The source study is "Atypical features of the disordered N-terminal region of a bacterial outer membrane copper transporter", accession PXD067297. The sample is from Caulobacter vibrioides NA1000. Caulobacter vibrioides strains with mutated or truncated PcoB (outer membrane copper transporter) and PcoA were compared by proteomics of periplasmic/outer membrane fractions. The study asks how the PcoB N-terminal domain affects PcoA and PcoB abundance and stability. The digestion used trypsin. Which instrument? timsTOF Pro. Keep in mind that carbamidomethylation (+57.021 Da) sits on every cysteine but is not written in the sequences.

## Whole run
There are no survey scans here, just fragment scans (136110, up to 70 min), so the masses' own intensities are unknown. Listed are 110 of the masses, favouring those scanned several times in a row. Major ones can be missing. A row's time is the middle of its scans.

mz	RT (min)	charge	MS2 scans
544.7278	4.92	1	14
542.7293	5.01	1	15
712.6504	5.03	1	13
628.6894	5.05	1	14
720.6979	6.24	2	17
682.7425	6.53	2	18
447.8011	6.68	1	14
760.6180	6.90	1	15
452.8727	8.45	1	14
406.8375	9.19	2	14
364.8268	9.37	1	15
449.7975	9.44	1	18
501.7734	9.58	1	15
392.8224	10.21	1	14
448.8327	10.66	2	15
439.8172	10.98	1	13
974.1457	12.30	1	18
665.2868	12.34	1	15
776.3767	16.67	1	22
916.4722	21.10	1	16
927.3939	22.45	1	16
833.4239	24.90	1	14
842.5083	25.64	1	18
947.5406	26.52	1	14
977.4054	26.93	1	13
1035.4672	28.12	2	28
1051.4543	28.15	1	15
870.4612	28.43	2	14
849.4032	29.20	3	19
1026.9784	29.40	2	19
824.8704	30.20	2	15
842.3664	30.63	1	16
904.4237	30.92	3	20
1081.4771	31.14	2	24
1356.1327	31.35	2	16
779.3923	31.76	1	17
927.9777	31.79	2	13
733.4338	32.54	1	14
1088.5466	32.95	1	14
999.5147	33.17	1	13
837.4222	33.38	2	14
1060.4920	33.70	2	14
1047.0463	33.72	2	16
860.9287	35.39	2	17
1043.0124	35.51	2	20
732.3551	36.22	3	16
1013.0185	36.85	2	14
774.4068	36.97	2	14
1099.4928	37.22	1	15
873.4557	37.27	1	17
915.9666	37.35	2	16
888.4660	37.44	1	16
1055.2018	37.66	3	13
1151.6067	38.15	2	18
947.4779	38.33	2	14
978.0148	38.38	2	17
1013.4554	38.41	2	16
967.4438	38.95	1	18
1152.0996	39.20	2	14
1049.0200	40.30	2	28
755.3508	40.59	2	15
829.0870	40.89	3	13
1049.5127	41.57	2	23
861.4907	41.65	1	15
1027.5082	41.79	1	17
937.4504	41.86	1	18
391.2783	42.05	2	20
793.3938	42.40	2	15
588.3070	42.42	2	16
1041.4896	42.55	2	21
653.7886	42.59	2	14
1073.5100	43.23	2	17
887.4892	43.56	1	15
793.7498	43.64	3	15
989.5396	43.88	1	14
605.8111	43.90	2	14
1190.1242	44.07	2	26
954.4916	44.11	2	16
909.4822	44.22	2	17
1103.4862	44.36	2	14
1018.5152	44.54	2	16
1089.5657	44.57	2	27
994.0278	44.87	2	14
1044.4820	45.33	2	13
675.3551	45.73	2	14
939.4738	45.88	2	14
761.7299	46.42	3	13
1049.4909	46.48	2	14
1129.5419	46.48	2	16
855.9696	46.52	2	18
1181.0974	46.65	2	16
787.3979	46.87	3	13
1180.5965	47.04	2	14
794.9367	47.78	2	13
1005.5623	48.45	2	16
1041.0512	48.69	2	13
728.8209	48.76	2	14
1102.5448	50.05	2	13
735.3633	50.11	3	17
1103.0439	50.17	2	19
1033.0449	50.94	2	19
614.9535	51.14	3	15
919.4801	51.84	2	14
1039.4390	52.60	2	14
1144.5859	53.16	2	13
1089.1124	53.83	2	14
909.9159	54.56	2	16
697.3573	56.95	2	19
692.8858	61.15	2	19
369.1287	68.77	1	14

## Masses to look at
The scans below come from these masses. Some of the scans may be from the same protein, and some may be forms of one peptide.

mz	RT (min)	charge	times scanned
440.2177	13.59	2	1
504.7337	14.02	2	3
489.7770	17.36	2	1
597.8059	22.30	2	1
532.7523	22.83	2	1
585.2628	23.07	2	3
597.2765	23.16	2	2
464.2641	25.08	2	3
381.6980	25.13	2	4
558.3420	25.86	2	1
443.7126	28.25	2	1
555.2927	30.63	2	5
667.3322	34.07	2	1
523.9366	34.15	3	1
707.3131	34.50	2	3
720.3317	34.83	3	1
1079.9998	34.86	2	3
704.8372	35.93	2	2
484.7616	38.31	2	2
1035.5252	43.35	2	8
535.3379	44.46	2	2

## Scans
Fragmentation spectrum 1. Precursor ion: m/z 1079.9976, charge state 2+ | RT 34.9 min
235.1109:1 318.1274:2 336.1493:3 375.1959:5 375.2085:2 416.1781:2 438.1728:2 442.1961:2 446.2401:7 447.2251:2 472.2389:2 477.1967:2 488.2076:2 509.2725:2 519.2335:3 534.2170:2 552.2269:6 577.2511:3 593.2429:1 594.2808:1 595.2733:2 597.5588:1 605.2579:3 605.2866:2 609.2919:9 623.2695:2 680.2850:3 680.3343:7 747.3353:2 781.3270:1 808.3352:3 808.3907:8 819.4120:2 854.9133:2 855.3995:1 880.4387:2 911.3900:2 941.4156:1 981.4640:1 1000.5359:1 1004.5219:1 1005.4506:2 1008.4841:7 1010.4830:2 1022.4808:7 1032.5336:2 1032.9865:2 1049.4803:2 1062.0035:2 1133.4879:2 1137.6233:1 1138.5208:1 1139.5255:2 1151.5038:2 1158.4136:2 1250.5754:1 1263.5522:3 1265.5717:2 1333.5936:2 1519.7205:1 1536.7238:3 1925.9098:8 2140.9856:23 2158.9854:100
Fragment assignments: y3+ +AER (375.20); y4+ +A (446.24); y5+ +Y (609.29); y6+ +A (680.33); y7+ +Q (808.39); y9+ +EA (1008.48); y14+ (1536.72); y16++ +TA (854.91); b2+ +AY (235.11); b3+ +T (336.15); b5+ +DT (552.23); b6+ +A (623.27); b7+ +G (680.29); b8+ +Q (808.34); b10+ +TL (1022.48); b11+ +E (1151.50); y14-NH3+ (1519.72); b5-H2O+ (534.22); b6-H2O+ (605.26); b10-NH3+ (1005.45); b12-NH3+ (1263.55); b13-H2O+ (1333.59); a6+ (595.27); prec+ (2158.99); int(TDT) (318.13); int(QTLE) (472.24)
Sequence: AYTDTAGQTLEEAQAYAAER
Confidence in the match: 0.99
Source protein: DUF883 domain-containing protein (CCNA_03674, A0A0H3CC69)

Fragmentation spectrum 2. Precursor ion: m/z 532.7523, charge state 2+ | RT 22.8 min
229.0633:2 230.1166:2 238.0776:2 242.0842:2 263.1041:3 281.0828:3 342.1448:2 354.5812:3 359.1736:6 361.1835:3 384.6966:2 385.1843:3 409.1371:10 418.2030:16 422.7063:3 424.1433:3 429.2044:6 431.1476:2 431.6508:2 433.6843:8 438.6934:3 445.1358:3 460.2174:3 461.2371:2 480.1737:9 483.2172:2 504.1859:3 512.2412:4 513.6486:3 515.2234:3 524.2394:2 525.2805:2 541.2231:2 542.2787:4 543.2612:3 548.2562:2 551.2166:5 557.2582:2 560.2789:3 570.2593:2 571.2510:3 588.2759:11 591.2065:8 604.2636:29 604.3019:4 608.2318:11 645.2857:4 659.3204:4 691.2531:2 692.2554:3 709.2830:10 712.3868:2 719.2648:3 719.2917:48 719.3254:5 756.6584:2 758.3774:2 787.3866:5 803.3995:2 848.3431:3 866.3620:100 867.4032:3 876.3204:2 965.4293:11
Fragment assignments: y3+ +ADR (361.18); y4+ +G (418.20); y6+ +AD (604.26); y7+ +D (719.29); y8+ +F (866.36); y8++ (433.68); y9+ +V (965.43); y9++ (483.22); b4+ (461.24); y5-H2O+ (515.22); y8-H2O+ (848.34); prec-NH3++ (524.24); int(FD) (263.10)
Sequence: VVFDADGADR
Confidence in the match: 0.99
Source protein: Formyltetrahydrofolate deformylase (purU, A0A0H3CE68)

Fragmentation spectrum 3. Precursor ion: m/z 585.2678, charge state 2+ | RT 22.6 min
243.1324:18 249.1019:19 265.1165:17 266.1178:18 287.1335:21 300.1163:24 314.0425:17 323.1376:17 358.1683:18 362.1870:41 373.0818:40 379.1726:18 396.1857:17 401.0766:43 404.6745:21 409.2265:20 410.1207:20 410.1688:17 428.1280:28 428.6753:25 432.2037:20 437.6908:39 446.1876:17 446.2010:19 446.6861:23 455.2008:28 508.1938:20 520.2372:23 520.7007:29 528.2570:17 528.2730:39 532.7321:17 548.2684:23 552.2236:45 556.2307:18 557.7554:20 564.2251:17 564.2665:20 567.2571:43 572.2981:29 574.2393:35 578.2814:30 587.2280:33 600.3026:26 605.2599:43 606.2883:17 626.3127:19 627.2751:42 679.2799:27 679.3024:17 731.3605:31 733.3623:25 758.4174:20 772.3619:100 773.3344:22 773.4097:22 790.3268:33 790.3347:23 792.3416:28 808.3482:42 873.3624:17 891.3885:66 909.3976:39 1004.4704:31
Fragment assignments: y3+ +TLE (362.19); b5+ (552.22); b8+ +AGQ (808.35); b9+ +T (909.40); y2-H2O+ (243.13); y6-H2O+ (600.30); b6-H2O+ (605.26); b8-H2O+ (790.33); b9-H2O+ (891.39); b10-H2O+ (1004.47); int(GQT) (287.13)
Sequence: AYTDTAGQTLE
Confidence in the match: 0.65
Source protein: DUF883 domain-containing protein (CCNA_03674, A0A0H3CC69), if the peptide is right

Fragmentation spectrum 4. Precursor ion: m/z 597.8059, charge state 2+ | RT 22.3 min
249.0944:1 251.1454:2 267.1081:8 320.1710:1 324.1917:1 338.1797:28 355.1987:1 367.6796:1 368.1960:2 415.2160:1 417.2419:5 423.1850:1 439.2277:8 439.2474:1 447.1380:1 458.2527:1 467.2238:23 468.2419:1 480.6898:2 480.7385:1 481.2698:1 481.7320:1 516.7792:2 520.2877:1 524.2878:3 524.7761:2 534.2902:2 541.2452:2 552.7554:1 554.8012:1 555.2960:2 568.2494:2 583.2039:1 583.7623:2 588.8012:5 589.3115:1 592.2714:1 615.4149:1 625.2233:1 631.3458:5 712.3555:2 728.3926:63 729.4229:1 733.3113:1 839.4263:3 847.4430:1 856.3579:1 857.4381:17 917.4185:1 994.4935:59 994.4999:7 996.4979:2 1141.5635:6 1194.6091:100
Fragment assignments: y3+ +RLE (417.24); y5+ +VD (631.35); y6+ +P (728.39); y7+ +E (857.44); y8+ +H (994.49); b3+ +SLH (338.18); b4+ +E (467.22); b9++ (524.29); y7-H2O+ (839.43); b3-H2O+ (320.17); a4+ (439.23); prec-H2O++ (588.80); prec+ (1194.61); int(HE) (267.11)
Sequence: SLHEPVDRLE
Confidence in the match: 0.99
Source protein: Two-component response regulator petR (CCNA_03026, A0A0H3CC56)

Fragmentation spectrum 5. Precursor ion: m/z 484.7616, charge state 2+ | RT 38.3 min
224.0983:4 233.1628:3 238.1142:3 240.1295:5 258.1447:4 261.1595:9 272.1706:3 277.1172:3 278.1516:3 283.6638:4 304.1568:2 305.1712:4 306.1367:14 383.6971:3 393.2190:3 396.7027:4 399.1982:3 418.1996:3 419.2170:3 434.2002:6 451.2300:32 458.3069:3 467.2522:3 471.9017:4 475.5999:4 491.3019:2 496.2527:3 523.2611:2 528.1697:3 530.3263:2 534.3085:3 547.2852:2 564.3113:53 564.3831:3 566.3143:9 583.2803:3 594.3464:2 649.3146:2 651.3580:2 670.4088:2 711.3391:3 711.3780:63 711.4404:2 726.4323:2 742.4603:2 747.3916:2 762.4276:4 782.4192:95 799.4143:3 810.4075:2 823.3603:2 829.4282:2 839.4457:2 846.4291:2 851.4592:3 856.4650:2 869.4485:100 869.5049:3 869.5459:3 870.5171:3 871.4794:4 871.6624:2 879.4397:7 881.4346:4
Fragment assignments: y2+ +ER (304.16); y3+ +F (451.23); y4+ +L (564.31); y5+ +F (711.38); y6+ +A (782.42); y7+ +S (869.45); b3+ +VSA (258.14); y3-NH3+ (434.20); y4-NH3+ (547.29); int(FL-CO) (233.16); int(FL) (261.16); int(FE) (277.12)
Sequence: VSAFLFER
Confidence in the match: 0.99
Source protein: Formyltetrahydrofolate deformylase (purU, A0A0H3CE68)

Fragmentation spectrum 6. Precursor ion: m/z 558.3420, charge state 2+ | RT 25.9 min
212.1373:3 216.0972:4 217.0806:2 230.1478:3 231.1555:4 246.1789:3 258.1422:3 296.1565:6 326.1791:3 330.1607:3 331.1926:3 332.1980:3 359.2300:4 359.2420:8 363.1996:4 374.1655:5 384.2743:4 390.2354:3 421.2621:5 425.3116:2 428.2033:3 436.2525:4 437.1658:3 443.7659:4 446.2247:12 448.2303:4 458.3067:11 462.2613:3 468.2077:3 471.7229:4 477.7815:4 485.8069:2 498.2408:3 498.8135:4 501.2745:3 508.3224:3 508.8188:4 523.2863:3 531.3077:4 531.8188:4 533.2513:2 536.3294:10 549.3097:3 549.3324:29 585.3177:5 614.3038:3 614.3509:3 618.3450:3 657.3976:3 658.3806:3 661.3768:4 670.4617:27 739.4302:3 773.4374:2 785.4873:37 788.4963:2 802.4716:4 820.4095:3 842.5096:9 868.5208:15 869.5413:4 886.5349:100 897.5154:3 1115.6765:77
Fragment assignments: y3+ +LAR (359.24); y4+ +V (458.31); y6+ +IV (670.46); y7+ +D (785.49); y8+ +T (886.53); y8++ (443.77); b2+ +TK (230.15); b3+ +T (331.19); b4+ +D (446.22); b6+ +IV (658.38); y8-H2O+ (868.52); y9-H2O++ (498.81); b2-H2O+ (212.14); b7-H2O+ (739.43); prec-H2O++ (549.33); prec+ (1115.68); int(TD) (217.08); int(IVVL) (425.31)
Sequence: TKTDIVVLAR
Confidence in the match: 0.98
Source protein: Formyltetrahydrofolate deformylase (purU, A0A0H3CE68)

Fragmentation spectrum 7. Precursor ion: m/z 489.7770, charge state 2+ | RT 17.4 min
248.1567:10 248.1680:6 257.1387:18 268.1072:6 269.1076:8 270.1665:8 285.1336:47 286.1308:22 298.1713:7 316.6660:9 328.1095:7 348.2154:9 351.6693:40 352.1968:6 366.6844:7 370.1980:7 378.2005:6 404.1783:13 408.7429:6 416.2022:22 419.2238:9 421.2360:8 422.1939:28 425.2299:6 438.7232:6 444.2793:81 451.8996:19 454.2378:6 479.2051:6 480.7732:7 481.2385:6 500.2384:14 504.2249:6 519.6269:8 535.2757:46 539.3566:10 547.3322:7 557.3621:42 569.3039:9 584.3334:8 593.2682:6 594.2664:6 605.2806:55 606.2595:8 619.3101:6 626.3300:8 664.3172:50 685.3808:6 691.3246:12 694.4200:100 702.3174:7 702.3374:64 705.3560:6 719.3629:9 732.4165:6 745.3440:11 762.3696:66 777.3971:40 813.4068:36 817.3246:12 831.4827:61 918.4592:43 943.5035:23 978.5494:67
Fragment assignments: y2+ +TK (248.16); y4+ +PV (444.28); y5+ +L (557.36); y6+ +H (694.42); y7+ +H (831.48); b2+ +FH (285.13); b3+ +H (422.19); b4+ +L (535.28); b5++ +P (316.67); y5-H2O+ (539.36); b3-H2O+ (404.18); a2+ (257.14); prec-H2O++ (480.77); prec+ (978.55)
Sequence: FHHLPVTK
Confidence in the match: 0.99
Source protein: Formyltetrahydrofolate deformylase (purU, A0A0H3CE68)

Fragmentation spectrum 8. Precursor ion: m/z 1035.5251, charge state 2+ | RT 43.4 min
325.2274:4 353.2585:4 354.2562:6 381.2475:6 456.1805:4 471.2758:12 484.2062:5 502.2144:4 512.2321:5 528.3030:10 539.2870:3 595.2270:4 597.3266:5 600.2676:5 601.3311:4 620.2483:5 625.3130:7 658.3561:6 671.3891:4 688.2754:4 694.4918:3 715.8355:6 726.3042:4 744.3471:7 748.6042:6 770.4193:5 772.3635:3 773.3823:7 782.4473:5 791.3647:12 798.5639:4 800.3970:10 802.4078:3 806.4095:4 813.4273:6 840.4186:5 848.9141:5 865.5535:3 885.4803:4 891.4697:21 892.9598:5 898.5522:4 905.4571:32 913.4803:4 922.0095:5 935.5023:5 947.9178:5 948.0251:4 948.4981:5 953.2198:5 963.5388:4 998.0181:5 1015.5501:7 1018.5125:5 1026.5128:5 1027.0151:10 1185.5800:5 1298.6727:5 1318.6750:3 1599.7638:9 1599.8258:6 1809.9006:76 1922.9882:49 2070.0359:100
Fragment assignments: y4+ (471.28); y5+ +G (528.30); y7+ +DE (772.36); b8+ (813.43); b12+ (1185.58); b13+ +L (1298.67); b16+ +DEG (1599.76); b16++ (800.40); b17++ +P (848.91); b18+ +I (1809.90); b18++ (905.46); b19+ +I (1922.99); prec-H2O++ (1026.51); prec-NH3++ (1027.02); prec+ (2070.04); int(GPII) (381.25)
Sequence: LIGASAHYVTGDLDEGPIIE
Confidence in the match: 0.85
Source protein: Formyltetrahydrofolate deformylase (purU, A0A0H3CE68)

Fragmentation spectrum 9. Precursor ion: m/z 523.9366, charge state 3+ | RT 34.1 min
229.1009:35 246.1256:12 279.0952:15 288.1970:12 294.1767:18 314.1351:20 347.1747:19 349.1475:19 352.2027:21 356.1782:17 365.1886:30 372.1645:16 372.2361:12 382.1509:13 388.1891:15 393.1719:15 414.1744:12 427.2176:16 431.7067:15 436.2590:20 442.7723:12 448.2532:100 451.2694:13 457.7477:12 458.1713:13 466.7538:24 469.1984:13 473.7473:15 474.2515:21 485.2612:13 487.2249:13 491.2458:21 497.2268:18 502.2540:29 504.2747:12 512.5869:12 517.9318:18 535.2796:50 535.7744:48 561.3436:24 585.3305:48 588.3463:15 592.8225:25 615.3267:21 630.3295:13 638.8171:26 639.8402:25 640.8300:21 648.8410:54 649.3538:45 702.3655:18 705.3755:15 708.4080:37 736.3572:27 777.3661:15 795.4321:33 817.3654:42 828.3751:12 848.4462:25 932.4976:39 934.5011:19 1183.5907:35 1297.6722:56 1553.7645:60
Fragment assignments: y2+ +FK (294.18); y4+ +PG (448.25); y5+ +L (561.34); y6+ +F (708.41); y7+ +S (795.43); y8+ +H (932.50); y8++ (466.75); y9++ +H (535.28); y11++ +NI (648.84); y12++ +I (705.38); b6++ (388.19); b7++ +S (431.71); b11++ (638.82); y8-H2O++ (457.75); y11-H2O++ (639.84); a2+ (246.13); prec-H2O+++ (517.93); int(HSF) (372.16); int(NIHH) (502.25)
Sequence: CINIHHSFLPGFK
Confidence in the match: 0.99
Source protein: Formyltetrahydrofolate deformylase (purU, A0A0H3CE68)

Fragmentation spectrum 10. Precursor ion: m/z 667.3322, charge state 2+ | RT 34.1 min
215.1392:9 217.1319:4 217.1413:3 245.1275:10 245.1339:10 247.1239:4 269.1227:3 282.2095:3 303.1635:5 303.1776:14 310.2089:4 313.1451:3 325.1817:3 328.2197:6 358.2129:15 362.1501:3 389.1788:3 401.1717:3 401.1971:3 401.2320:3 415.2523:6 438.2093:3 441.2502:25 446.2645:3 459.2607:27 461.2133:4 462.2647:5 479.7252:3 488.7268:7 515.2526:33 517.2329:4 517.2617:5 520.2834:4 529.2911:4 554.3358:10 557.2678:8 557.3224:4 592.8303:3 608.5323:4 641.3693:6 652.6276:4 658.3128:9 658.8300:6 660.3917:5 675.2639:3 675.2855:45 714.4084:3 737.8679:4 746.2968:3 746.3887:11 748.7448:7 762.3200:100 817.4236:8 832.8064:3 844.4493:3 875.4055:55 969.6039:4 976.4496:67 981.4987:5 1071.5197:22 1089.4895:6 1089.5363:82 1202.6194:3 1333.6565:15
Fragment assignments: y2+ +QR (303.18); y4+ +PD (515.25); y5+ +C (675.29); y6+ +S (762.32); y7+ +L (875.41); y7++ (438.21); y8+ +T (976.45); y8++ (488.73); y9+ +L (1089.54); y10+ +I (1202.62); b2+ +MI (245.13); b3+ +L (358.21); b4+ +T (459.26); y3-NH3+ (401.17); y8-H2O++ (479.73); y9-H2O+ (1071.52); b4-H2O+ (441.25); b5-H2O+ (554.34); b6-H2O+ (641.37); prec-NH3++ (658.83); prec+ (1333.66); int(LT) (215.14); int(LTLS) (415.25)
Sequence: MILTLSCPDQR
Confidence in the match: 0.99
Source protein: Formyltetrahydrofolate deformylase (purU, A0A0H3CE68)

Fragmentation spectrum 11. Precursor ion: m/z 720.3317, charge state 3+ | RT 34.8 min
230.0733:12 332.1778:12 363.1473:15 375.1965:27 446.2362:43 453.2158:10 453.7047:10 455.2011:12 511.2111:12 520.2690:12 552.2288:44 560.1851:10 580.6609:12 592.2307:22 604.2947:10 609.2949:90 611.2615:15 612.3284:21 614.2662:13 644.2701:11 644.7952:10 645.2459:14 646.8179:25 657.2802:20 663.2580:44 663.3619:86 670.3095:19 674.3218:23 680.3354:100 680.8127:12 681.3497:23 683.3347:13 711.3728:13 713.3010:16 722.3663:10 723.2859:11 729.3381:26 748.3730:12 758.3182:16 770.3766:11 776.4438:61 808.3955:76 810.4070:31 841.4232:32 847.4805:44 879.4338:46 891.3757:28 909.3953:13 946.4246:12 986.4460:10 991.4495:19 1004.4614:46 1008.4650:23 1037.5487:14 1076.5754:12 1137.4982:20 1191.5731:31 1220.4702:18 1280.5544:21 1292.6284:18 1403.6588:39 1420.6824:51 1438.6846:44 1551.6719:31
The same neutral mass as scan 1, at another charge and at about the same time. The peaks in common include that scan's b5+, y3+, y4+, y5+, y6+, y7+ and y9+.
Fragment assignments: y3+ +AER (375.20); y4+ +A (446.24); y5+ +Y (609.29); y6+ +A (680.34); y7+ +Q (808.40); y8+ +A (879.43); y9+ +E (1008.47); y10+ +E (1137.50); b5+ (552.23); b9+ (909.40); b12+ +LEE (1280.55); y9-NH3+ (991.45); b9-H2O+ (891.38); b10-H2O+ (1004.46)
Sequence: AYTDTAGQTLEEAQAYAAER
Confidence in the match: 0.99
Source protein: DUF883 domain-containing protein (CCNA_03674, A0A0H3CC69)

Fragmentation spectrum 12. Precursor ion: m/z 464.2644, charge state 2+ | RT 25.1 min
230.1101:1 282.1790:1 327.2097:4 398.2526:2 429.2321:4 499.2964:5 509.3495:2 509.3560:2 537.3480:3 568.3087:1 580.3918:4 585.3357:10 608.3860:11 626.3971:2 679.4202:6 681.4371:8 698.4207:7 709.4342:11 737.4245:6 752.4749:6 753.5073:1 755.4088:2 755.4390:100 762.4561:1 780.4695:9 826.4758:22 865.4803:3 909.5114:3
Fragment assignments: y4+ (429.23); y5+ +R (585.34); y6+ +L (698.42); y7+ +G (755.44); y8+ +A (826.48); b3+ +TAG (230.11); b5+ +LR (499.30); b7+ +PL (709.43); b8+ +A (780.47); y5-NH3+ (568.31); y7-H2O+ (737.42); b8-H2O+ (762.46); a7+ (681.44); a8+ (752.47); int(PLA) (282.18); int(AGLR) (398.25)
Sequence: TAGLRPLAE
Confidence in the match: 0.99
Source protein: CarD-family transcriptional regulator (CCNA_00690, A0A0H3C7K7)

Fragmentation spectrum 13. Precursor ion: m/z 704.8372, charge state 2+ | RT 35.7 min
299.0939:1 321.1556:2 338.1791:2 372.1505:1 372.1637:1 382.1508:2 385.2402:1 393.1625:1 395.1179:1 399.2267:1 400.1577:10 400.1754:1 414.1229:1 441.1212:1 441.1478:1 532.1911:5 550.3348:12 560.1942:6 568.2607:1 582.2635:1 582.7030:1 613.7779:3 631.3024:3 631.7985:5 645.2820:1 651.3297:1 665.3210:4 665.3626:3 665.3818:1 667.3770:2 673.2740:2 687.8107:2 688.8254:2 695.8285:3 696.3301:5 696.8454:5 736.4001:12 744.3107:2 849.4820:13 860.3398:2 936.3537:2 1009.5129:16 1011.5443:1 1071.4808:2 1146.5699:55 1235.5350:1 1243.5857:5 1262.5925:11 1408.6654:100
Fragment assignments: y2+ +YR (338.18); y4+ +LV (550.33); y5+ +D (665.36); y6+ +A (736.40); y7+ +L (849.48); y8+ +C (1009.51); y9+ +H (1146.57); y10++ +D (631.30); b3+ +FDH (400.16); b4+ +C (560.19); b5+ +L (673.27); b6+ +A (744.31); b9+ +DLV (1071.48); y2-NH3+ (321.16); y10-H2O+ (1243.59); b3-H2O+ (382.15); a3+ (372.16); a5+ (645.28); prec-H2O++ (695.83); prec-NH3++ (696.33); prec+ (1408.67)
Sequence: FDHCLADLVYR
Confidence in the match: 0.99
Source protein: Formyltetrahydrofolate deformylase (purU, A0A0H3CE68)

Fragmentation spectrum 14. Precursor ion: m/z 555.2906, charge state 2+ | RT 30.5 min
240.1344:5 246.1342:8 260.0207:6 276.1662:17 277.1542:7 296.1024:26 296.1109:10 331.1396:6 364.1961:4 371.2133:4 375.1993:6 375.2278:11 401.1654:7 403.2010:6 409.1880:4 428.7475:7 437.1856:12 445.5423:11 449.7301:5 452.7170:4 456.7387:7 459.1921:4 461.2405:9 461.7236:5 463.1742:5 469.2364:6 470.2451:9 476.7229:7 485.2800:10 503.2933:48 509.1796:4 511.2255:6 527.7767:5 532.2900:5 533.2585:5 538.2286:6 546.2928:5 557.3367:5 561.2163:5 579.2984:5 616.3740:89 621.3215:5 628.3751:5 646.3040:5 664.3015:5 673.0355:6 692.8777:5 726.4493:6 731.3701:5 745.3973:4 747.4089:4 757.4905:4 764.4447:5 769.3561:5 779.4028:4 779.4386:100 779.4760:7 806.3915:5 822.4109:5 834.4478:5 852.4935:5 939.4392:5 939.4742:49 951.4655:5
Fragment assignments: y2+ +TR (276.17); y3+ +V (375.23); y4+ +Q (503.29); y5+ +L (616.37); y6+ +Y (779.44); y7+ +C (939.47); y7++ (470.25); b3+ +GLC (331.14); y4-H2O+ (485.28); y7-H2O++ (461.24); y7-NH3++ (461.72); prec-H2O++ (546.29); int(YL) (277.15); int(LCY) (437.19)
Sequence: GLCYLQVTR
Confidence in the match: 0.99
Source protein: Probable branched-chain-amino-acid aminotransferase (CCNA_01818, A0A0H3CAD9)

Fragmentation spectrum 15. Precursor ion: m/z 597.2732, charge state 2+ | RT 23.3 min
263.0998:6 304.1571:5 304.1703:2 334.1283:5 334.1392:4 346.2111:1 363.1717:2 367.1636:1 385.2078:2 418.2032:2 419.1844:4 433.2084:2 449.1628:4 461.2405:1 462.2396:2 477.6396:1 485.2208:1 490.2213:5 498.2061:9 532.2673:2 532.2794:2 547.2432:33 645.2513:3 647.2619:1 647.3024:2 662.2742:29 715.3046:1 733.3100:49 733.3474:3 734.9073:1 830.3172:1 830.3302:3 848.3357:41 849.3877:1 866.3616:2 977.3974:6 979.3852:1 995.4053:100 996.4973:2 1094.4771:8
Compared with scan 2, this peptide measures about 129.04 Da heavier. Shared peaks include that scan's b4+. Shifted by that mass: scan 2's y3+ to 490.22 (y4+ here), y4+ to 547.24 (y5+ here), y6+ to 733.31 (y7+ here), y7+ to 848.34 (y8+ here), y8+ to 995.41 (y9+ here).
Fragment assignments: y2+ +RE (304.16); y3+ +D (419.18); y4+ +A (490.22); y5+ +G (547.24); y6+ +D (662.27); y7+ +A (733.31); y7++ (367.16); y8+ +D (848.34); y9+ +F (995.41); y9++ (498.21); y10+ +V (1094.48); b3+ +VVF (346.21); b4+ +D (461.24); b5+ +A (532.28); b6+ +D (647.30); y6-NH3+ (645.25); y7-H2O+ (715.30); y8-H2O+ (830.33); y9-H2O+ (977.40); int(FD) (263.10); int(FDA) (334.14); int(VFDA) (433.21); int(FDAD) (449.16)
Sequence: VVFDADGADRE
Confidence in the match: 0.99
Source protein: Formyltetrahydrofolate deformylase (purU, A0A0H3CE68)

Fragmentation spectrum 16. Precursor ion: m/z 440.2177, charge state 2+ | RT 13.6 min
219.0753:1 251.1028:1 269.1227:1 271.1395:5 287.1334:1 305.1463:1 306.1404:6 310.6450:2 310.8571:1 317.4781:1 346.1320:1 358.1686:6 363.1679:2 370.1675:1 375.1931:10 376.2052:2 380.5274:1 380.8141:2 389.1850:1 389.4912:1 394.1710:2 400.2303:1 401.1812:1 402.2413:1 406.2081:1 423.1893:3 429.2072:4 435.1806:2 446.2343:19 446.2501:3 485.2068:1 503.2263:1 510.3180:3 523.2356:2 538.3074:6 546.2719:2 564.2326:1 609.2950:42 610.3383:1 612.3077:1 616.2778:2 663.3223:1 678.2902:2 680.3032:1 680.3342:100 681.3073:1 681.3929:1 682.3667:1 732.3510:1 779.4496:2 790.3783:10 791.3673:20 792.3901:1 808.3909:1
Against scan 11, this peptide measures about 1279.55 Da lighter. Recurring here: that scan's y3+, y4+, y5+, y6+ and y7+.
Fragment assignments: y3+ +AER (375.19); y4+ +A (446.23); y5+ +Y (609.30); y6+ +A (680.33); y7+ +Q (808.39); b3+ +AQA (271.14); y2-NH3+ (287.13); y3-NH3+ (358.17); y4-NH3+ (429.21); y7-H2O+ (790.38); y7-NH3+ (791.37); int(QAY) (363.17)
Sequence: AQAYAAER
Confidence in the match: 0.99
Source protein: DUF883 domain-containing protein (CCNA_03674, A0A0H3CC69)

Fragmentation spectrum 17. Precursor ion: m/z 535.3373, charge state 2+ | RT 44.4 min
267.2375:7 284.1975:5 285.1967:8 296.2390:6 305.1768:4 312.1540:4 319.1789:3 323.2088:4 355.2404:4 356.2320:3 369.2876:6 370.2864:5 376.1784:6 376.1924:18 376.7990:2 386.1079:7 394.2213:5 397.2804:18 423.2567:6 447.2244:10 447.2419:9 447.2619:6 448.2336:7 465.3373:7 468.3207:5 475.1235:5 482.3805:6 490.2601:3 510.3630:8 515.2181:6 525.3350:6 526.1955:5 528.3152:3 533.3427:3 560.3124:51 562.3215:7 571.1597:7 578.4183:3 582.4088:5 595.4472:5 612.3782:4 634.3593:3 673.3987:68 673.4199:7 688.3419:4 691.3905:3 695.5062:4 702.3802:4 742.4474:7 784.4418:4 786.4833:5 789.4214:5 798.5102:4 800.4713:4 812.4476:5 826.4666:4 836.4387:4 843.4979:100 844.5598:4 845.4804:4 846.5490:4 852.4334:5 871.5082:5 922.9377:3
Fragment assignments: y4+ (376.19); y5+ +A (447.22); y6+ +I (560.31); y7+ +L (673.40); y8+ +L (786.48); y9+ +G (843.50); b3+ +LIG (284.20); b4+ +L (397.28); b5+ +L (510.36); y9-NH3+ (826.47); a4+ (369.29)
Sequence: LIGLLIAGGSR
Confidence in the match: 0.99
Source protein: DUF883 domain-containing protein (CCNA_03674, A0A0H3CC69)

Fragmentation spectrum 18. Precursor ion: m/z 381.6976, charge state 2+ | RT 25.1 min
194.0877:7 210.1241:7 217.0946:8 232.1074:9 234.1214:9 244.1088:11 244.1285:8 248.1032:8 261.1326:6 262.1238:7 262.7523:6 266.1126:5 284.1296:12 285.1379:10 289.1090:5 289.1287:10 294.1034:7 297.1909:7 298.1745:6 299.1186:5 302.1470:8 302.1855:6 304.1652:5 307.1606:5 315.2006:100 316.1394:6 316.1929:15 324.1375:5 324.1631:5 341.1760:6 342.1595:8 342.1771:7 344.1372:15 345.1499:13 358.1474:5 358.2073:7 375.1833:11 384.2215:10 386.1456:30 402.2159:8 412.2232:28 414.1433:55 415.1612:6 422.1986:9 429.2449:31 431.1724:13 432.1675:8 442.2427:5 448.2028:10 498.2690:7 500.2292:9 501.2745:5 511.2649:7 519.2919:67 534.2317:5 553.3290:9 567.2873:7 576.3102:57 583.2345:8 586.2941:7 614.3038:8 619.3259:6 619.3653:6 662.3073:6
Fragment assignments: no ion series assigned
Sequence: no confident match

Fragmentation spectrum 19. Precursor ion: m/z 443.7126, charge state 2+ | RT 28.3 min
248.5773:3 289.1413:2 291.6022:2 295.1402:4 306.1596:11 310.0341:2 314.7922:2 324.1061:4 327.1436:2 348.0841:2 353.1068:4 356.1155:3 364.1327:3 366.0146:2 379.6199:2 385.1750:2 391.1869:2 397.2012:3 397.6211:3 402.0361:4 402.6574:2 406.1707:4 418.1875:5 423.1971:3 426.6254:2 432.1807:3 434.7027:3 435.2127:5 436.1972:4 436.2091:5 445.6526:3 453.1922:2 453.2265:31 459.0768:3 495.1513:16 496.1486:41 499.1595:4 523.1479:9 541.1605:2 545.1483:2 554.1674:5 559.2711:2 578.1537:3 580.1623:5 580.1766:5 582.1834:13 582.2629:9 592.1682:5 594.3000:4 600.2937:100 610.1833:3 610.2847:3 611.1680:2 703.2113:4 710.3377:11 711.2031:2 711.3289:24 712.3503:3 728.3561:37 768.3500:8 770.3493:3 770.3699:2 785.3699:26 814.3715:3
Fragment assignments: y2+ +MR (306.16); y3+ +F (453.23); y4+ +F (600.29); y5+ +Q (728.36); y6+ +G (785.37); y3-H2O+ (435.21); y3-NH3+ (436.20); y5-NH3+ (711.33); y6-NH3+ (768.35); prec-H2O++ (434.70)
Sequence: TGQFFMR
Confidence in the match: 0.99
Source protein: Formyltetrahydrofolate deformylase (purU, A0A0H3CE68)

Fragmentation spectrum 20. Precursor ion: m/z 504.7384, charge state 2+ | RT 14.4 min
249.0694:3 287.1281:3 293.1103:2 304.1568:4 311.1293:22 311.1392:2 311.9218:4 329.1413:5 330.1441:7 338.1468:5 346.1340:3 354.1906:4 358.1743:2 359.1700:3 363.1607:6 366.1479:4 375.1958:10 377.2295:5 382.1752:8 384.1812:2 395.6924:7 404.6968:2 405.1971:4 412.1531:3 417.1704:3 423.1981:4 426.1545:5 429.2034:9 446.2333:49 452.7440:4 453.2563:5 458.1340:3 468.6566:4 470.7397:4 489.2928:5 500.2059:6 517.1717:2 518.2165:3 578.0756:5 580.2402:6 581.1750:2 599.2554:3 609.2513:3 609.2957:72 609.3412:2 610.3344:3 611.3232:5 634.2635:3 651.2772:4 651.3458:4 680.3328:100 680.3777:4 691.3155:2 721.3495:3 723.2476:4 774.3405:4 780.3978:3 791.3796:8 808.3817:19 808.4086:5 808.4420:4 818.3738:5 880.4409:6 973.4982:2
Against scan 16, this peptide measures about 129.04 Da heavier. The peaks in common include that scan's y3+, y4+, y5+, y6+ and y7+.
Fragment assignments: y2+ +ER (304.16); y3+ +A (375.20); y4+ +A (446.23); y5+ +Y (609.30); y6+ +A (680.33); y7+ +Q (808.38); y7++ (404.70); b3+ +EAQ (329.14); y2-NH3+ (287.13); y3-NH3+ (358.17); y4-NH3+ (429.20); y7-NH3+ (791.38); y7-H2O++ (395.69); b3-H2O+ (311.14); b4-H2O+ (382.18); int(QAY) (363.16)
Sequence: EAQAYAAER
Confidence in the match: 0.99
Source protein: DUF883 domain-containing protein (CCNA_03674, A0A0H3CC69)

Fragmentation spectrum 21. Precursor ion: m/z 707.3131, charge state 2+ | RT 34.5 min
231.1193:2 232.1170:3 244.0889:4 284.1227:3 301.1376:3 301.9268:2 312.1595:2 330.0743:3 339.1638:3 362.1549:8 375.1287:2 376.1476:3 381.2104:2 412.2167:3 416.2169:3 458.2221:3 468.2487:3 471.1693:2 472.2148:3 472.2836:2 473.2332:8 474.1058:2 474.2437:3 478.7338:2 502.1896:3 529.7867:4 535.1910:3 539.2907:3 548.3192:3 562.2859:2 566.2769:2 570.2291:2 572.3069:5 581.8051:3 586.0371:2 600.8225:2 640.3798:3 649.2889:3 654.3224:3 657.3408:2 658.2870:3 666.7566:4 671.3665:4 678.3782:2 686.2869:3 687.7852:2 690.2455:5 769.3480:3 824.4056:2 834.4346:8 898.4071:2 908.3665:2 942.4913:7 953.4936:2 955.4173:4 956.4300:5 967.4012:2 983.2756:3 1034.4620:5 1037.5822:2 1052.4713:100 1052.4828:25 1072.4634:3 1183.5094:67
Fragment assignments: y6+ (654.32); y7+ +D (769.35); y8+ +E (898.41); y9+ +G (955.42); y10+ +P (1052.47); y11+ +M (1183.51); b2+ +VM (231.12); b3+ +M (362.15); y10-H2O+ (1034.46); int(PGE) (284.12)
Sequence: VMMPGEDGMAFTK
Confidence in the match: 0.99
Source protein: Two-component response regulator petR (CCNA_03026, A0A0H3CC56)

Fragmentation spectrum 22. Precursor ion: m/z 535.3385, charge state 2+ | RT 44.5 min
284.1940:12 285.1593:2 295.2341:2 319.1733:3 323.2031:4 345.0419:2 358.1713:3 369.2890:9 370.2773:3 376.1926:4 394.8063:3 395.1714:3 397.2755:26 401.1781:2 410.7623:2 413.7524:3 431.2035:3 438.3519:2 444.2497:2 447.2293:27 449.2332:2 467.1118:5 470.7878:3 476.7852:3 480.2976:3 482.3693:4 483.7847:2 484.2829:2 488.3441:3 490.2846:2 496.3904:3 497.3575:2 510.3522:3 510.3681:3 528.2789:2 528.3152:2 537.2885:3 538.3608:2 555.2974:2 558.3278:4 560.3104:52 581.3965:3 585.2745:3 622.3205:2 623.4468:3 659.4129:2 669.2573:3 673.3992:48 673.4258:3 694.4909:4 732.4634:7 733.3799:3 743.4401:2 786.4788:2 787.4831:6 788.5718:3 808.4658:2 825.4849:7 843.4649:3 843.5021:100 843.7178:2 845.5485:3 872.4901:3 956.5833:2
Same precursor as scan 17 and at about the same time. The peaks in common include scan 17's b4+, b5+, y4+, y5+, y6+, y7+, y8+ and y9+.
Fragment assignments: y3+ +GSR (319.17); y4+ +G (376.19); y5+ +A (447.23); y6+ +I (560.31); y7+ +L (673.40); y8+ +L (786.48); y9+ +G (843.50); y10+ +I (956.58); b3+ +LIG (284.19); b4+ +L (397.28); b5+ +L (510.37); b6+ +I (623.45); b7+ +A (694.49); y9-H2O+ (825.48); a5+ (482.37)
Sequence: LIGLLIAGGSR
Confidence in the match: 0.99
Source protein: DUF883 domain-containing protein (CCNA_03674, A0A0H3CC69)

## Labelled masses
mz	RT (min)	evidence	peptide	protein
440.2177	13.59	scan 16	AQAYAAER	DUF883 domain-containing protein (A0A0H3CC69)
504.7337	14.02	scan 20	EAQAYAAER	DUF883 domain-containing protein (A0A0H3CC69)
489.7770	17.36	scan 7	FHHLPVTK	purU
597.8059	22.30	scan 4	SLHEPVDRLE	Two-component response regulator petR (A0A0H3CC56)
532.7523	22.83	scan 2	VVFDADGADR	purU
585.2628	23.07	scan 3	AYTDTAGQTLE (uncertain)	DUF883 domain-containing protein (A0A0H3CC69), if the peptide is right
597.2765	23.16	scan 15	VVFDADGADRE	purU
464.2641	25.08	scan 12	TAGLRPLAE	CarD-family transcriptional regulator (A0A0H3C7K7)
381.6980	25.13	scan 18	no label	-
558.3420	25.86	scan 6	TKTDIVVLAR	purU
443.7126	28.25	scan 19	TGQFFMR	purU
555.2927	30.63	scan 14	GLCYLQVTR	Probable branched-chain-amino-acid aminotransferase (A0A0H3CAD9)
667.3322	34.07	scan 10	MILTLSCPDQR	purU
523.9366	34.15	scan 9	CINIHHSFLPGFK	purU
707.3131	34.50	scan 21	VMMPGEDGMAFTK	Two-component response regulator petR (A0A0H3CC56)
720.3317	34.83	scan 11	AYTDTAGQTLEEAQAYAAER	DUF883 domain-containing protein (A0A0H3CC69)
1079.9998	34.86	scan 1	AYTDTAGQTLEEAQAYAAER	DUF883 domain-containing protein (A0A0H3CC69)
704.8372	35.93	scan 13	FDHCLADLVYR	purU
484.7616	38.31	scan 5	VSAFLFER	purU
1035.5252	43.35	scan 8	LIGASAHYVTGDLDEGPIIE	purU
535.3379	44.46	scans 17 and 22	LIGLLIAGGSR	DUF883 domain-containing protein (A0A0H3CC69)

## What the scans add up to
- Scans 1, 11, 16, 17, 20 and 22: 4 peptides of DUF883 domain-containing protein (CCNA_03674, A0A0H3CC69). These scans cover residues 64-83 and 101-111 of its 114 residues. Scan 3 may belong here too.
- Scans 2, 5, 6, 7, 8, 9, 10, 13, 15 and 19: 10 peptides of Formyltetrahydrofolate deformylase (purU, A0A0H3CE68). These scans cover residues 1-11, 17-24, 39-56, 91-101, 133-140, 157-166, 183-195 and 210-229 of its 280 residues.
- Scans 4 and 21: 2 peptides of Two-component response regulator petR (CCNA_03026, A0A0H3CC56). These scans cover residues 60-72 and 177-186 of its 233 residues.